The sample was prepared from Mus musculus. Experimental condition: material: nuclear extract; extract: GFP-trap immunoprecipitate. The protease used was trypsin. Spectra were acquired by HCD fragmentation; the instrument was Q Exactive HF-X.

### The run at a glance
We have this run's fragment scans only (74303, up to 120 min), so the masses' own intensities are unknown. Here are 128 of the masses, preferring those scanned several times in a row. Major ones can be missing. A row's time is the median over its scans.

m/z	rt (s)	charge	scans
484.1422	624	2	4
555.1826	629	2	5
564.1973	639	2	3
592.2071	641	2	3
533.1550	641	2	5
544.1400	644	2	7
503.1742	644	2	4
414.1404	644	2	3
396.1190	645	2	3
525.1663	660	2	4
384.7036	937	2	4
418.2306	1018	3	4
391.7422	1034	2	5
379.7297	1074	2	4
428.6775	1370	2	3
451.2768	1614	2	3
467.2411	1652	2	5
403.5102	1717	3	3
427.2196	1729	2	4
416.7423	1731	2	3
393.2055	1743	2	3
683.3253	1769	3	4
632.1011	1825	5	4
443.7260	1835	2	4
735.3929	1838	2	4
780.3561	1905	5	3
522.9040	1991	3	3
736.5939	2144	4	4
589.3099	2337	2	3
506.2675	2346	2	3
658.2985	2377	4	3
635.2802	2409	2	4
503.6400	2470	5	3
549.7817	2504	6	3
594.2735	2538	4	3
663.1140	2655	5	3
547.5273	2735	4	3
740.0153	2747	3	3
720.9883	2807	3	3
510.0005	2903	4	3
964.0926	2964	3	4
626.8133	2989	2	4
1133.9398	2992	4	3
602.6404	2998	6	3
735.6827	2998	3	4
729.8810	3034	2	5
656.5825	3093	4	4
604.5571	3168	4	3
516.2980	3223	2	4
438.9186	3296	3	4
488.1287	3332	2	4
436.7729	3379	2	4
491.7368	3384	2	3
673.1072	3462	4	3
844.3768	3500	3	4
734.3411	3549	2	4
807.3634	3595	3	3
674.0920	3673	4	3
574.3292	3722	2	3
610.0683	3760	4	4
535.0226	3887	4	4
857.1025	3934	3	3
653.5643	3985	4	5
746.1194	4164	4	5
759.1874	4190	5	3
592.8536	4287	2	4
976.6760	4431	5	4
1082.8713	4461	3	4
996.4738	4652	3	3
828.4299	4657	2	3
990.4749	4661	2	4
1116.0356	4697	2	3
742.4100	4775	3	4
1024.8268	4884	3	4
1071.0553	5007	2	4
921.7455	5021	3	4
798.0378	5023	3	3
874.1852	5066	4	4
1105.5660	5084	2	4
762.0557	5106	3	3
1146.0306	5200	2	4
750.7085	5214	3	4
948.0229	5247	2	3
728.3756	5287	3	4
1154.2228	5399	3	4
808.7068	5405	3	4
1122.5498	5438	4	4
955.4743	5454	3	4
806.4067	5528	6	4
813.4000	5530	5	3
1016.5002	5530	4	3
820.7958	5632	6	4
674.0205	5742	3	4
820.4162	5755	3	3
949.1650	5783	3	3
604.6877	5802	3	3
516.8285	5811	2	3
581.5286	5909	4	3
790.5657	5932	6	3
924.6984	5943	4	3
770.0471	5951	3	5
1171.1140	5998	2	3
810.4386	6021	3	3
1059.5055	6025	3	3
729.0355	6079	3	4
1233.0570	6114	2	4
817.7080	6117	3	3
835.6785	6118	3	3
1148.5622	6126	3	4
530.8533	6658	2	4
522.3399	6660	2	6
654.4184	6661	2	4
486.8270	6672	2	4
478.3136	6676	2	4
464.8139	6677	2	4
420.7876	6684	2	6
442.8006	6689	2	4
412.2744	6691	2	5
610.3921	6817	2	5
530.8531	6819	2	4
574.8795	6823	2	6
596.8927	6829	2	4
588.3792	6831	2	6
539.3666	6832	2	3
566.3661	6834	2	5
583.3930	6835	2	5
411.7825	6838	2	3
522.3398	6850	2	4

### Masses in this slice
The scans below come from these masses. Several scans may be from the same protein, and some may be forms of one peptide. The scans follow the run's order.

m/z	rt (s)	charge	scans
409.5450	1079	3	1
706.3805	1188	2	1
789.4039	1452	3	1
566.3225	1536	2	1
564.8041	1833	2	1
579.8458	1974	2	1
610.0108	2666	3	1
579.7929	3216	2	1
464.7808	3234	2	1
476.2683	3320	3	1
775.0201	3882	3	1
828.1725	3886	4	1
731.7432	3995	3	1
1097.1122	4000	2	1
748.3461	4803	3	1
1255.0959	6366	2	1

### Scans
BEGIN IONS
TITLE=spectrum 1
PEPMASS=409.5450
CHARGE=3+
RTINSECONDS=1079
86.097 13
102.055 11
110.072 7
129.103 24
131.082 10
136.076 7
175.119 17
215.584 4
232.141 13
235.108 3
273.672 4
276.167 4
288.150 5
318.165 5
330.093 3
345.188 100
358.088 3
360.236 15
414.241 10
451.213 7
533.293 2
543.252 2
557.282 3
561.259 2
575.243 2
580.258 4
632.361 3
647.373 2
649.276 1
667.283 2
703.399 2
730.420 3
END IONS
Best candidate: unassigned

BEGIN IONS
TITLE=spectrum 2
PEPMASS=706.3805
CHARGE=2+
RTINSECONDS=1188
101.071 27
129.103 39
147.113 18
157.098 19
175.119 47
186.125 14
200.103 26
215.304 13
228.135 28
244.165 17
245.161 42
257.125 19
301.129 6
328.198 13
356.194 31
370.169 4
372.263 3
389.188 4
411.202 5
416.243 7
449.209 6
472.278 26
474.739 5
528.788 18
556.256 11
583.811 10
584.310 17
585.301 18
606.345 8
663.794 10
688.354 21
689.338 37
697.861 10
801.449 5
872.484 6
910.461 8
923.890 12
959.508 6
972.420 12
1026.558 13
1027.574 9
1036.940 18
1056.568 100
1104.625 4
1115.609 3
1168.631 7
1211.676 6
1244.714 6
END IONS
Best candidate: VGAQPSANSKPVEK
Probability correct: 0.99
Source protein: Zinc finger protein 516 (Znf516, Q7TSH3)
Labelled peaks: [(147.113, "y1"), (472.278, "y4"), (801.449, "y7"), (872.484, "y8"), (1056.568, "y10"), (528.788, "y10++"), (157.098, "b2"), (228.135, "b3"), (356.194, "b4"), (583.811, "y11-H2O++"), (584.310, "y11-NH3++"), (129.103, "a2"), (328.198, "a4"), (200.103, "internal-AQ"), (257.125, "internal-GAQ"), (585.301, "internal-PSANSK"), (101.071, "imm(Q)")]

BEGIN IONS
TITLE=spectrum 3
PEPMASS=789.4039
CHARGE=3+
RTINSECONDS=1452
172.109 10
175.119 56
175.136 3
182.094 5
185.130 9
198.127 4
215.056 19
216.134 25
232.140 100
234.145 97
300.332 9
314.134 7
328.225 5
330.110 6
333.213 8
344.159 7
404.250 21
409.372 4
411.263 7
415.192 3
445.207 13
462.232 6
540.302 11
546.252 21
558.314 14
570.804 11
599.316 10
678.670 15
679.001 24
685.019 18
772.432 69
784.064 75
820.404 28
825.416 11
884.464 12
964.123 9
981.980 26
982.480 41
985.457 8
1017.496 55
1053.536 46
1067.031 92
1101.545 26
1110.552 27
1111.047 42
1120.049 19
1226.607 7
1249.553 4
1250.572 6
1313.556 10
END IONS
Best candidate: LAEERPEKGSEQERPPEAVSK
Probability correct: 0.90
Source protein: Nuclear speckle splicing regulatory protein 1 (Nsrp1, Q5NCR9)
Labelled peaks: [(234.145, "y2"), (333.213, "y3"), (404.250, "y4"), (570.804, "y10++"), (685.019, "y18+++"), (185.130, "b2"), (599.316, "b5"), (825.416, "b7"), (1226.607, "b11"), (820.404, "b14++"), (981.980, "b17++"), (1017.496, "b18++"), (1067.031, "b19++"), (1110.552, "b20++"), (216.134, "y2-H2O"), (1101.545, "b20-H2O++"), (415.192, "internal-EER"), (982.480, "b17++ isotope"), (1111.047, "b20++ isotope")]

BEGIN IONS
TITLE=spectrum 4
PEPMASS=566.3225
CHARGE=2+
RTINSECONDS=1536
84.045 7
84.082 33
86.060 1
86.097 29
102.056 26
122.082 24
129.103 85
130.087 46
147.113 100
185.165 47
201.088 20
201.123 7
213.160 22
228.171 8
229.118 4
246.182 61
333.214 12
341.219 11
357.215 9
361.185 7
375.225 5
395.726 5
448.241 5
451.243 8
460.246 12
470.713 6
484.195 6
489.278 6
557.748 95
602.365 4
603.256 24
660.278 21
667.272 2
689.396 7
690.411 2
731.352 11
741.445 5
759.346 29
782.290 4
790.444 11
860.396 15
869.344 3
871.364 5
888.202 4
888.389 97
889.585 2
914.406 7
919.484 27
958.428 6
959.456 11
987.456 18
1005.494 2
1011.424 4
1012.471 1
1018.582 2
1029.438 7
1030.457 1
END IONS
Best candidate: LVETSLKGER
Probability correct: 0.99
Source protein: Serine/threonine-protein kinase 35 (Stk35, Q80ZW0)
Labelled peaks: [(361.185, "y3"), (489.278, "y4"), (602.365, "y5"), (689.396, "y6"), (790.444, "y7"), (395.726, "y7++"), (919.484, "y8"), (460.246, "y8++"), (213.160, "b2"), (451.243, "y8-H2O++"), (185.165, "a2"), (84.045, "imm(E-H2O)"), (84.082, "imm(K-NH3)"), (86.097, "imm(L/I)"), (102.056, "imm(E)")]

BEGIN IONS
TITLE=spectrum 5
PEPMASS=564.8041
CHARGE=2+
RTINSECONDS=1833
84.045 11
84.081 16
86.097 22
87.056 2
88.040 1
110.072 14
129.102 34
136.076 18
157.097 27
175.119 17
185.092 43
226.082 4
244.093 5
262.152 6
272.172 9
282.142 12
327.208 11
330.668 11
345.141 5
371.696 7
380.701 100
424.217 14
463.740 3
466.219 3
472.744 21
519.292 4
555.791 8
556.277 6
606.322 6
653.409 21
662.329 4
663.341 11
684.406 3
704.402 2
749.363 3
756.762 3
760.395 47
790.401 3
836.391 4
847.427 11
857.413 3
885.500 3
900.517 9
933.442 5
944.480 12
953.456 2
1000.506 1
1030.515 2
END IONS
Best candidate: LAPSPGSGSLSR
Probability correct: 0.99
Source protein: Zinc finger protein 516 (Znf516, Q7TSH3)
Labelled peaks: [(175.119, "y1"), (262.152, "y2"), (519.292, "y5"), (606.322, "y6"), (663.341, "y7"), (760.395, "y8"), (380.701, "y8++"), (847.427, "y9"), (424.217, "y9++"), (944.480, "y10"), (472.744, "y10++"), (371.696, "y8-H2O++"), (463.740, "y10-H2O++"), (157.097, "internal-PS-CO"), (185.092, "internal-PS"), (86.097, "imm(L/I)")]

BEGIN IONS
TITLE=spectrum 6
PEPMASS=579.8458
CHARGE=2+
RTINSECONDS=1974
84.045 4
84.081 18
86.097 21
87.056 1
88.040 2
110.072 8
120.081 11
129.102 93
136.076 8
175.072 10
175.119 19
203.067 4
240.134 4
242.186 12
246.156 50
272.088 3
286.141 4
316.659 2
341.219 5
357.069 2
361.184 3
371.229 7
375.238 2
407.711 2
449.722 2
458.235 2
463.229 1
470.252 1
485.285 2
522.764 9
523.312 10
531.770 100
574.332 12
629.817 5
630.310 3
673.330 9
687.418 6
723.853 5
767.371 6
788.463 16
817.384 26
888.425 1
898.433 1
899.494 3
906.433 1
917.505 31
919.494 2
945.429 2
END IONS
Best candidate: LKETLAQLSR
Probability correct: 0.99
Source protein: Protein ECT2 (Ect2, Q07139)
Labelled peaks: [(175.119, "y1"), (375.238, "y3"), (574.332, "y5"), (687.418, "y6"), (788.463, "y7"), (917.505, "y8"), (242.186, "b2"), (371.229, "b3"), (485.285, "y4-H2O"), (899.494, "y8-H2O"), (84.045, "imm(E-H2O)"), (84.081, "imm(K-NH3)"), (86.097, "imm(L/I)")]

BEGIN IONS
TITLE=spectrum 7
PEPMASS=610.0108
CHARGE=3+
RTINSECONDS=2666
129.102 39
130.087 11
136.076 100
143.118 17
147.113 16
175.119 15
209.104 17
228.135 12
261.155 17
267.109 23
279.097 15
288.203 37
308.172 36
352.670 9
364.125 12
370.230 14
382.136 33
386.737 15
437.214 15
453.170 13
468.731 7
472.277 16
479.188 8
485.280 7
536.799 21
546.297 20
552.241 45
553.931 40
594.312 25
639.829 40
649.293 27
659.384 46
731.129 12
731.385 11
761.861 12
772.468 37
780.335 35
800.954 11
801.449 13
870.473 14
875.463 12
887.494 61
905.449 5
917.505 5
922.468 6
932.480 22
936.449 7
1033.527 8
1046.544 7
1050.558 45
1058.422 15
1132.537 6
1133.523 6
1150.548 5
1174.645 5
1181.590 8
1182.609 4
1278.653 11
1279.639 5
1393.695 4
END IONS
Best candidate: VQEAILKELGSEEVRK
Probability correct: 0.90
Source protein: Zinc finger and BTB domain-containing protein 14 (Zbtb14, Q08376)
Labelled peaks: [(147.113, "y1"), (917.505, "y8"), (1046.544, "y9"), (1174.645, "y10"), (800.954, "y14++"), (228.135, "b2"), (129.102, "y1-H2O"), (130.087, "y1-NH3"), (801.449, "y14++ isotope")]
Likely interfering peptide: VAHEDPMYDIIRENK (3+), giving y2 261.155, b3 308.172, b4 437.214, y4 546.297, b5 552.241, b6 649.293, y5 659.384, y6 772.468, b7 780.335, y7 887.494, y8 1050.558, b9 1058.422, y10 1278.653

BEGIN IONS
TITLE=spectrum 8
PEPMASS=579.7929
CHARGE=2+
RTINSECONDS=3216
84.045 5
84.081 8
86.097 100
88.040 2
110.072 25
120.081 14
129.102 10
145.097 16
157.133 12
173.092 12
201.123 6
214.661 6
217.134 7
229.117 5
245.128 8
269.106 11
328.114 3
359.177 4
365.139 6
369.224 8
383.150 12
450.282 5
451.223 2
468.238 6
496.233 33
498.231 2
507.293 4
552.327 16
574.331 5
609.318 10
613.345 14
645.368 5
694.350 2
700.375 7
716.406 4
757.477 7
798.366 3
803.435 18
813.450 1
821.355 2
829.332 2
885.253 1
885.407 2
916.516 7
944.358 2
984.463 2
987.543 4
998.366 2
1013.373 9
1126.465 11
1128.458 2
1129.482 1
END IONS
Best candidate: ETDLSPFPPR
Probability correct: 0.99
Source protein: Protein ECT2 (Ect2, Q07139)
Labelled peaks: [(369.224, "y3"), (613.345, "y5"), (700.375, "y6"), (813.450, "y7"), (984.463, "b9"), (328.114, "b3-H2O"), (84.045, "imm(E-H2O)"), (86.097, "imm(L/I)"), (88.040, "imm(D)"), (120.081, "imm(F)")]

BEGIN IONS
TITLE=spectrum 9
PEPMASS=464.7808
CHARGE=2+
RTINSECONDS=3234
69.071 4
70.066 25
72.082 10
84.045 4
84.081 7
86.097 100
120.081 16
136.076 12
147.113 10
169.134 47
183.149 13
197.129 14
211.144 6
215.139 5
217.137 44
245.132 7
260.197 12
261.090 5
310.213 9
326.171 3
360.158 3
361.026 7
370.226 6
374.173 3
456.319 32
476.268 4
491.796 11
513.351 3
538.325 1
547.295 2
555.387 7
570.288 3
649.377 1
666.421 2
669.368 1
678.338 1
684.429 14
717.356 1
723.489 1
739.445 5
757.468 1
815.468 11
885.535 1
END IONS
Best candidate: IMEVPVIK
Probability correct: 0.99
Source protein: Protein ECT2 (Ect2, Q07139)
Labelled peaks: [(147.113, "y1"), (260.197, "y2"), (456.319, "y4"), (555.387, "y5"), (684.429, "y6"), (815.468, "y7"), (245.132, "b2"), (374.173, "b3"), (669.368, "b6"), (666.421, "y6-H2O"), (217.137, "a2"), (169.134, "internal-VP-CO"), (197.129, "internal-VP"), (261.090, "internal-ME"), (310.213, "internal-PVI"), (326.171, "internal-EVP"), (360.158, "internal-MEV"), (70.066, "imm(P)"), (72.082, "imm(V)"), (84.045, "imm(E-H2O)"), (84.081, "imm(K-NH3)"), (86.097, "imm(L/I)")]

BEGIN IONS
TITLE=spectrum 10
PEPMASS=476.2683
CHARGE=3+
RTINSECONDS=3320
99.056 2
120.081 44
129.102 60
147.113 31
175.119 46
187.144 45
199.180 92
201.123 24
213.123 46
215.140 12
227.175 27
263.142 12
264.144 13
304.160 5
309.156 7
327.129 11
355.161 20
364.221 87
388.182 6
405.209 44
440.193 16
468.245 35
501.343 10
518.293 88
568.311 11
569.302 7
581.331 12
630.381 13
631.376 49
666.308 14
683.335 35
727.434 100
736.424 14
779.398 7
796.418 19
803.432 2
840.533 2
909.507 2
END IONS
Best candidate: DLKPDNILITER
Probability correct: 0.99
Source protein: Serine/threonine-protein kinase 35 (Stk35, Q80ZW0)
Labelled peaks: [(175.119, "y1"), (304.160, "y2"), (405.209, "y3"), (518.293, "y4"), (631.376, "y5"), (683.335, "b6"), (796.418, "b7"), (909.507, "b8"), (388.182, "y3-NH3"), (727.434, "y6-NH3"), (364.221, "y6-NH3++"), (666.308, "b6-NH3"), (779.398, "b7-NH3"), (201.123, "a2"), (187.144, "internal-IT-CO"), (199.180, "internal-IL-CO"), (215.140, "internal-IT"), (227.175, "internal-IL"), (327.129, "internal-PDN")]

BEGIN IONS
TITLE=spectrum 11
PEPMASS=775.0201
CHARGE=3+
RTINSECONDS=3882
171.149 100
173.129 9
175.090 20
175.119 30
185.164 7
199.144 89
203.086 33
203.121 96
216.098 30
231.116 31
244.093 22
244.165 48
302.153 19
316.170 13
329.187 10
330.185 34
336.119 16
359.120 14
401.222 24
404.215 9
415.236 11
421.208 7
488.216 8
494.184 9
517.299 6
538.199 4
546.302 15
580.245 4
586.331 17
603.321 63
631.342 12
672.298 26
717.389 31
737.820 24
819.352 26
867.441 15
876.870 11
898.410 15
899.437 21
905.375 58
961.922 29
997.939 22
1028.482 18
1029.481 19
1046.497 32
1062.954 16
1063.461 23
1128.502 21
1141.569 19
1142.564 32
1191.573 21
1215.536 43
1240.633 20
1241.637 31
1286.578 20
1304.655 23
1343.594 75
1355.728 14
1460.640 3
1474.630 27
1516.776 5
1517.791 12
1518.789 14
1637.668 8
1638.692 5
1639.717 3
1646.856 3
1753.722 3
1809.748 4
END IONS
Best candidate: VVMALGDYMGAS(-h2o)CH(ox)ACIGGTNVR
Probability correct: 0.40
Source protein: Eukaryotic initiation factor 4A-I (Eif4a1, P60843), if the peptide is right
Labelled peaks: [(175.119, "y1"), (546.302, "y5"), (603.321, "y6"), (1215.536, "y12"), (1286.578, "y13"), (1343.594, "y14"), (672.298, "y14++"), (1474.630, "y15"), (737.820, "y15++"), (819.352, "y16++"), (876.870, "y17++"), (1809.748, "y18"), (905.375, "y18++"), (961.922, "y19++"), (1062.954, "y21++"), (199.144, "b2"), (330.185, "b3"), (401.222, "b4"), (1128.502, "y11-H2O"), (171.149, "a2"), (175.090, "internal-MA-CO"), (203.086, "internal-MA"), (203.121, "internal-VM-CO"), (216.098, "internal-TN"), (231.116, "internal-VM"), (302.153, "internal-VMA"), (316.170, "internal-MAL"), (336.119, "internal-GDY"), (415.236, "internal-VMAL"), (1063.461, "y21++ isotope")]

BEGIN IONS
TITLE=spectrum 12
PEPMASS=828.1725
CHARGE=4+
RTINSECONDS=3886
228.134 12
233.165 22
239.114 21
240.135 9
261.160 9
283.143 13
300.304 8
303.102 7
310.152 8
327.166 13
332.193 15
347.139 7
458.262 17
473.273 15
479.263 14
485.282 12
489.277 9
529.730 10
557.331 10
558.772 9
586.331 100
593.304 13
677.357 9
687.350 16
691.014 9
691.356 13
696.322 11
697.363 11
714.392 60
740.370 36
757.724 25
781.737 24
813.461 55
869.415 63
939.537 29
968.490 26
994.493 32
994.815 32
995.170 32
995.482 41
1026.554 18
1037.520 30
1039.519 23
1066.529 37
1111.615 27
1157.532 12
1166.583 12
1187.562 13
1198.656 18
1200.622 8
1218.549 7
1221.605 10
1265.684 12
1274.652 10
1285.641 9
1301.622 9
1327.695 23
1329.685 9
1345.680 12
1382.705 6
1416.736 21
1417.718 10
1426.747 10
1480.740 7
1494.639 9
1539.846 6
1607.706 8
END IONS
Best candidate: none found

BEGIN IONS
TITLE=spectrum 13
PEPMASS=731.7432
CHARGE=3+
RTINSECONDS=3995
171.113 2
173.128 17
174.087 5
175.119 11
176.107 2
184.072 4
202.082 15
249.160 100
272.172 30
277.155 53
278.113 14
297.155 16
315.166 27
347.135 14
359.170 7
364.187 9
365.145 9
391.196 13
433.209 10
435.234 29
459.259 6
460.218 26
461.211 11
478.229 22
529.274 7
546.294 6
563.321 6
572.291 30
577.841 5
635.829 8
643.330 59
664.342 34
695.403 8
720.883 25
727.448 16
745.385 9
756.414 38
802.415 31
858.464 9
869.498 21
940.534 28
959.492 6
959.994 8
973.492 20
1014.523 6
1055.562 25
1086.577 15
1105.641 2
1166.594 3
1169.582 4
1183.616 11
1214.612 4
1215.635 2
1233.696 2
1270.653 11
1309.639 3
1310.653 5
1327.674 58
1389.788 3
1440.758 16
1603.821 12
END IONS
Best candidate: SLQTGFAVGVQQLHPTLIQR
Probability correct: 0.90
Source protein: RNA-binding protein 38 (Rbm38, Q62176)
Labelled peaks: [(175.119, "y1"), (727.448, "y6"), (1105.641, "y9"), (1233.696, "y10"), (1389.788, "y12"), (695.403, "y12++"), (173.128, "a2")]
Likely interfering peptide: IYNSIYIGSQDALIAHYPR (3+), giving y2 272.172, b2 277.155, b3 391.196, y3 435.234, b4 478.229, y4 572.291, y5 643.330, y6 756.414, y7 869.498, y8 940.534, y9 1055.562, y10 1183.616, y11 1270.653, y12 1327.674, y13 1440.758, y14 1603.821

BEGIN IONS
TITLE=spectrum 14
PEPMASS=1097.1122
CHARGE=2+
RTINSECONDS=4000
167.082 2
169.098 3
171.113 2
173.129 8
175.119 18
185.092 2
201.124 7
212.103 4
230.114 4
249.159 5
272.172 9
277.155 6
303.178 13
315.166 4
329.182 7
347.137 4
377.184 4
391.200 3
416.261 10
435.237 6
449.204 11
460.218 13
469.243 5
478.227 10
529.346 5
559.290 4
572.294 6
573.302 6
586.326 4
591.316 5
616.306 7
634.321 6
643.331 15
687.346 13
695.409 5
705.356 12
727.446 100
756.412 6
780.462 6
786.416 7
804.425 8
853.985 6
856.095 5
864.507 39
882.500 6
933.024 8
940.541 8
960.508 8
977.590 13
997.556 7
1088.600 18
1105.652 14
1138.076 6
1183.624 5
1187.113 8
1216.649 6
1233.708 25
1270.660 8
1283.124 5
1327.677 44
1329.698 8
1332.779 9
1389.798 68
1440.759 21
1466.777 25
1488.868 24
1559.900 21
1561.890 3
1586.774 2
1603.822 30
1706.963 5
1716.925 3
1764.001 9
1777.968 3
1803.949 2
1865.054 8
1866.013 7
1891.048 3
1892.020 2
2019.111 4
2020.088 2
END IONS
The same neutral mass as scan 13, in a different charge state and at about the same time. Shared peaks include that scan's y1, y6, y9, y10, y12 and y12++.
Best candidate: SLQTGFAVGVQQLHPTLIQR
Probability correct: 0.99
Source protein: RNA-binding protein 38 (Rbm38, Q62176)
Labelled peaks: [(175.119, "y1"), (303.178, "y2"), (416.261, "y3"), (529.346, "y4"), (727.446, "y6"), (864.507, "y7"), (977.590, "y8"), (1105.652, "y9"), (1233.708, "y10"), (1332.779, "y11"), (1389.798, "y12"), (695.409, "y12++"), (1488.868, "y13"), (1559.900, "y14"), (780.462, "y14++"), (1706.963, "y15"), (853.985, "y15++"), (1764.001, "y16"), (882.500, "y16++"), (1865.054, "y17"), (933.024, "y17++"), (201.124, "b2"), (329.182, "b3"), (634.321, "b6"), (705.356, "b7"), (804.425, "b8"), (960.508, "b10"), (1466.777, "b14"), (1777.968, "b17"), (1891.048, "b18"), (2019.111, "b19"), (469.243, "b5-H2O"), (616.306, "b6-H2O"), (687.346, "b7-H2O"), (786.416, "b8-H2O"), (173.129, "a2"), (1088.600, "prec-NH3++"), (171.113, "internal-AV"), (212.103, "internal-QT-H2O"), (230.114, "internal-QT"), (377.184, "internal-TGFA")]
Likely interfering peptide: IYNSIYIGSQDALIAHYPR (2+), giving y2 272.172, b2 277.155, b3 391.200, y3 435.237, b4 478.227, y4 572.294, b5 591.316, y5 643.331, y6 756.412, y8 940.541, y10 1183.624, y11 1270.660, y12 1327.677, y13 1440.759, y14 1603.822, y16 1803.949

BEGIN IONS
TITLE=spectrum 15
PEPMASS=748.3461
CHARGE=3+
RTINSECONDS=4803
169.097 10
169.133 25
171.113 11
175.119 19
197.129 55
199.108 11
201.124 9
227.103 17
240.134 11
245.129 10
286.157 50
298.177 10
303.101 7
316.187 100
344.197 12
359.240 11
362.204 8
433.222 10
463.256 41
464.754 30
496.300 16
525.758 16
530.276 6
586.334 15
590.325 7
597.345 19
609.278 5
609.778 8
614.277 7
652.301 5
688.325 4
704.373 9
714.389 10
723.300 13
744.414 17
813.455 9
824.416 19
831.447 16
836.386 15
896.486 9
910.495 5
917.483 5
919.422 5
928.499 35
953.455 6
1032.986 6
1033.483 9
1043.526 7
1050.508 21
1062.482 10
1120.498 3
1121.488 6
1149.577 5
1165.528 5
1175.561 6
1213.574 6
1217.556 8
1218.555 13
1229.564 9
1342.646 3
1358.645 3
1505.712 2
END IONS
Best candidate: ADAENLMYVADPESFEVNTK
Probability correct: 0.90
Source protein: Protein ECT2 (Ect2, Q07139)
Labelled peaks: [(362.204, "y3"), (824.416, "y7"), (953.455, "y8"), (1050.508, "y9"), (525.758, "y9++"), (1165.528, "y10"), (614.277, "b6"), (344.197, "y3-H2O"), (1033.483, "y9-NH3"), (1218.555, "y11-H2O"), (609.778, "y11-H2O++")]

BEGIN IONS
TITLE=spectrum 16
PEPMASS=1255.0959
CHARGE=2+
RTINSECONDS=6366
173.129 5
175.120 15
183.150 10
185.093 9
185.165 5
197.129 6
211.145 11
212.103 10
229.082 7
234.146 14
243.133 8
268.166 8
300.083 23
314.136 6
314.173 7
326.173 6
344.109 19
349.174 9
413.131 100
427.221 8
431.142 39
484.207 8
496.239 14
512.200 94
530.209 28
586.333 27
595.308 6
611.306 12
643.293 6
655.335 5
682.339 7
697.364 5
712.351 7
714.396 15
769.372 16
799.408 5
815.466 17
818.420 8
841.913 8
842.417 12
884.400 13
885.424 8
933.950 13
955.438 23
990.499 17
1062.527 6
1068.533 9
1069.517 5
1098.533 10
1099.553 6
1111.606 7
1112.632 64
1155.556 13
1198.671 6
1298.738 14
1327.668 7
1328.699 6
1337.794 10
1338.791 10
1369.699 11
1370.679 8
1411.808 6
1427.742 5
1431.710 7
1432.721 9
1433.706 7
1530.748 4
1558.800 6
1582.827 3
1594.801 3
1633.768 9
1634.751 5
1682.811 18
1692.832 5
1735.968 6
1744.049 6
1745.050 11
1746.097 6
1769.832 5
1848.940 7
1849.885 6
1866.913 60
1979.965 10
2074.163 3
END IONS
Best candidate: (ac)-ADDSVLPSPSEITSLADSSVFDSK
Probability correct: 0.99
Source protein: Protein ECT2 (Ect2, Q07139)
Labelled peaks: [(234.146, "y2"), (349.174, "y3"), (496.239, "y4"), (595.308, "y5"), (682.339, "y6"), (769.372, "y7"), (884.400, "y8"), (955.438, "y9"), (1068.533, "y10"), (1155.556, "y11"), (1369.699, "y13"), (1682.811, "y16"), (841.913, "y16++"), (1769.832, "y17"), (885.424, "y17++"), (1866.913, "y18"), (933.950, "y18++"), (1979.965, "y19"), (990.499, "y19++"), (229.082, "b2"), (344.109, "b3"), (431.142, "b4"), (530.209, "b5"), (643.293, "b6"), (1849.885, "y18-NH3"), (413.131, "b4-H2O"), (512.200, "b5-H2O"), (183.150, "internal-LP-CO"), (185.093, "internal-PS"), (211.145, "internal-LP"), (243.133, "internal-EI"), (314.136, "internal-PSE"), (427.221, "internal-PSEI"), (611.306, "internal-PSPSEI"), (842.417, "y16++ isotope")]

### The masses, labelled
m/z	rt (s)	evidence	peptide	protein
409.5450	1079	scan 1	unknown	-
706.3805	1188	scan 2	VGAQPSANSKPVEK	Znf516
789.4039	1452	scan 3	LAEERPEKGSEQERPPEAVSK	Nsrp1
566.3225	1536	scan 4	LVETSLKGER	Stk35
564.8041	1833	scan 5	LAPSPGSGSLSR	Znf516
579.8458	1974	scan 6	LKETLAQLSR	Ect2
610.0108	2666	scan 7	VQEAILKELGSEEVRK	Zbtb14
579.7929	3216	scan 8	ETDLSPFPPR	Ect2
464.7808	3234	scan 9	IMEVPVIK	Ect2
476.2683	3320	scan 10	DLKPDNILITER	Stk35
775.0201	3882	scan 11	VVMALGDYMGAS(-h2o)CH(ox)ACIGGTNVR (only a guess)	Eif4a1, if the peptide is right
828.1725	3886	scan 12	unknown	-
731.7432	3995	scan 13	SLQTGFAVGVQQLHPTLIQR	Rbm38
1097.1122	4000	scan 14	SLQTGFAVGVQQLHPTLIQR	Rbm38
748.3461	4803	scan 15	ADAENLMYVADPESFEVNTK	Ect2
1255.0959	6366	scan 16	(ac)-ADDSVLPSPSEITSLADSSVFDSK	Ect2

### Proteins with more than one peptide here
- Scans 2 and 5: 2 peptides of Zinc finger protein 516 (Znf516, Q7TSH3). These scans cover residues 909-920 and 932-945 of its 1157 residues.
- Scans 4 and 10: 2 peptides of Serine/threonine-protein kinase 35 (Stk35, Q80ZW0). These scans cover residues 296-305 and 365-376 of its 539 residues.
- Scans 6, 8, 9, 15 and 16: 5 peptides of Protein ECT2 (Ect2, Q07139). These scans cover residues 2-25, 74-81, 383-402 and 798-817 of its 913 residues.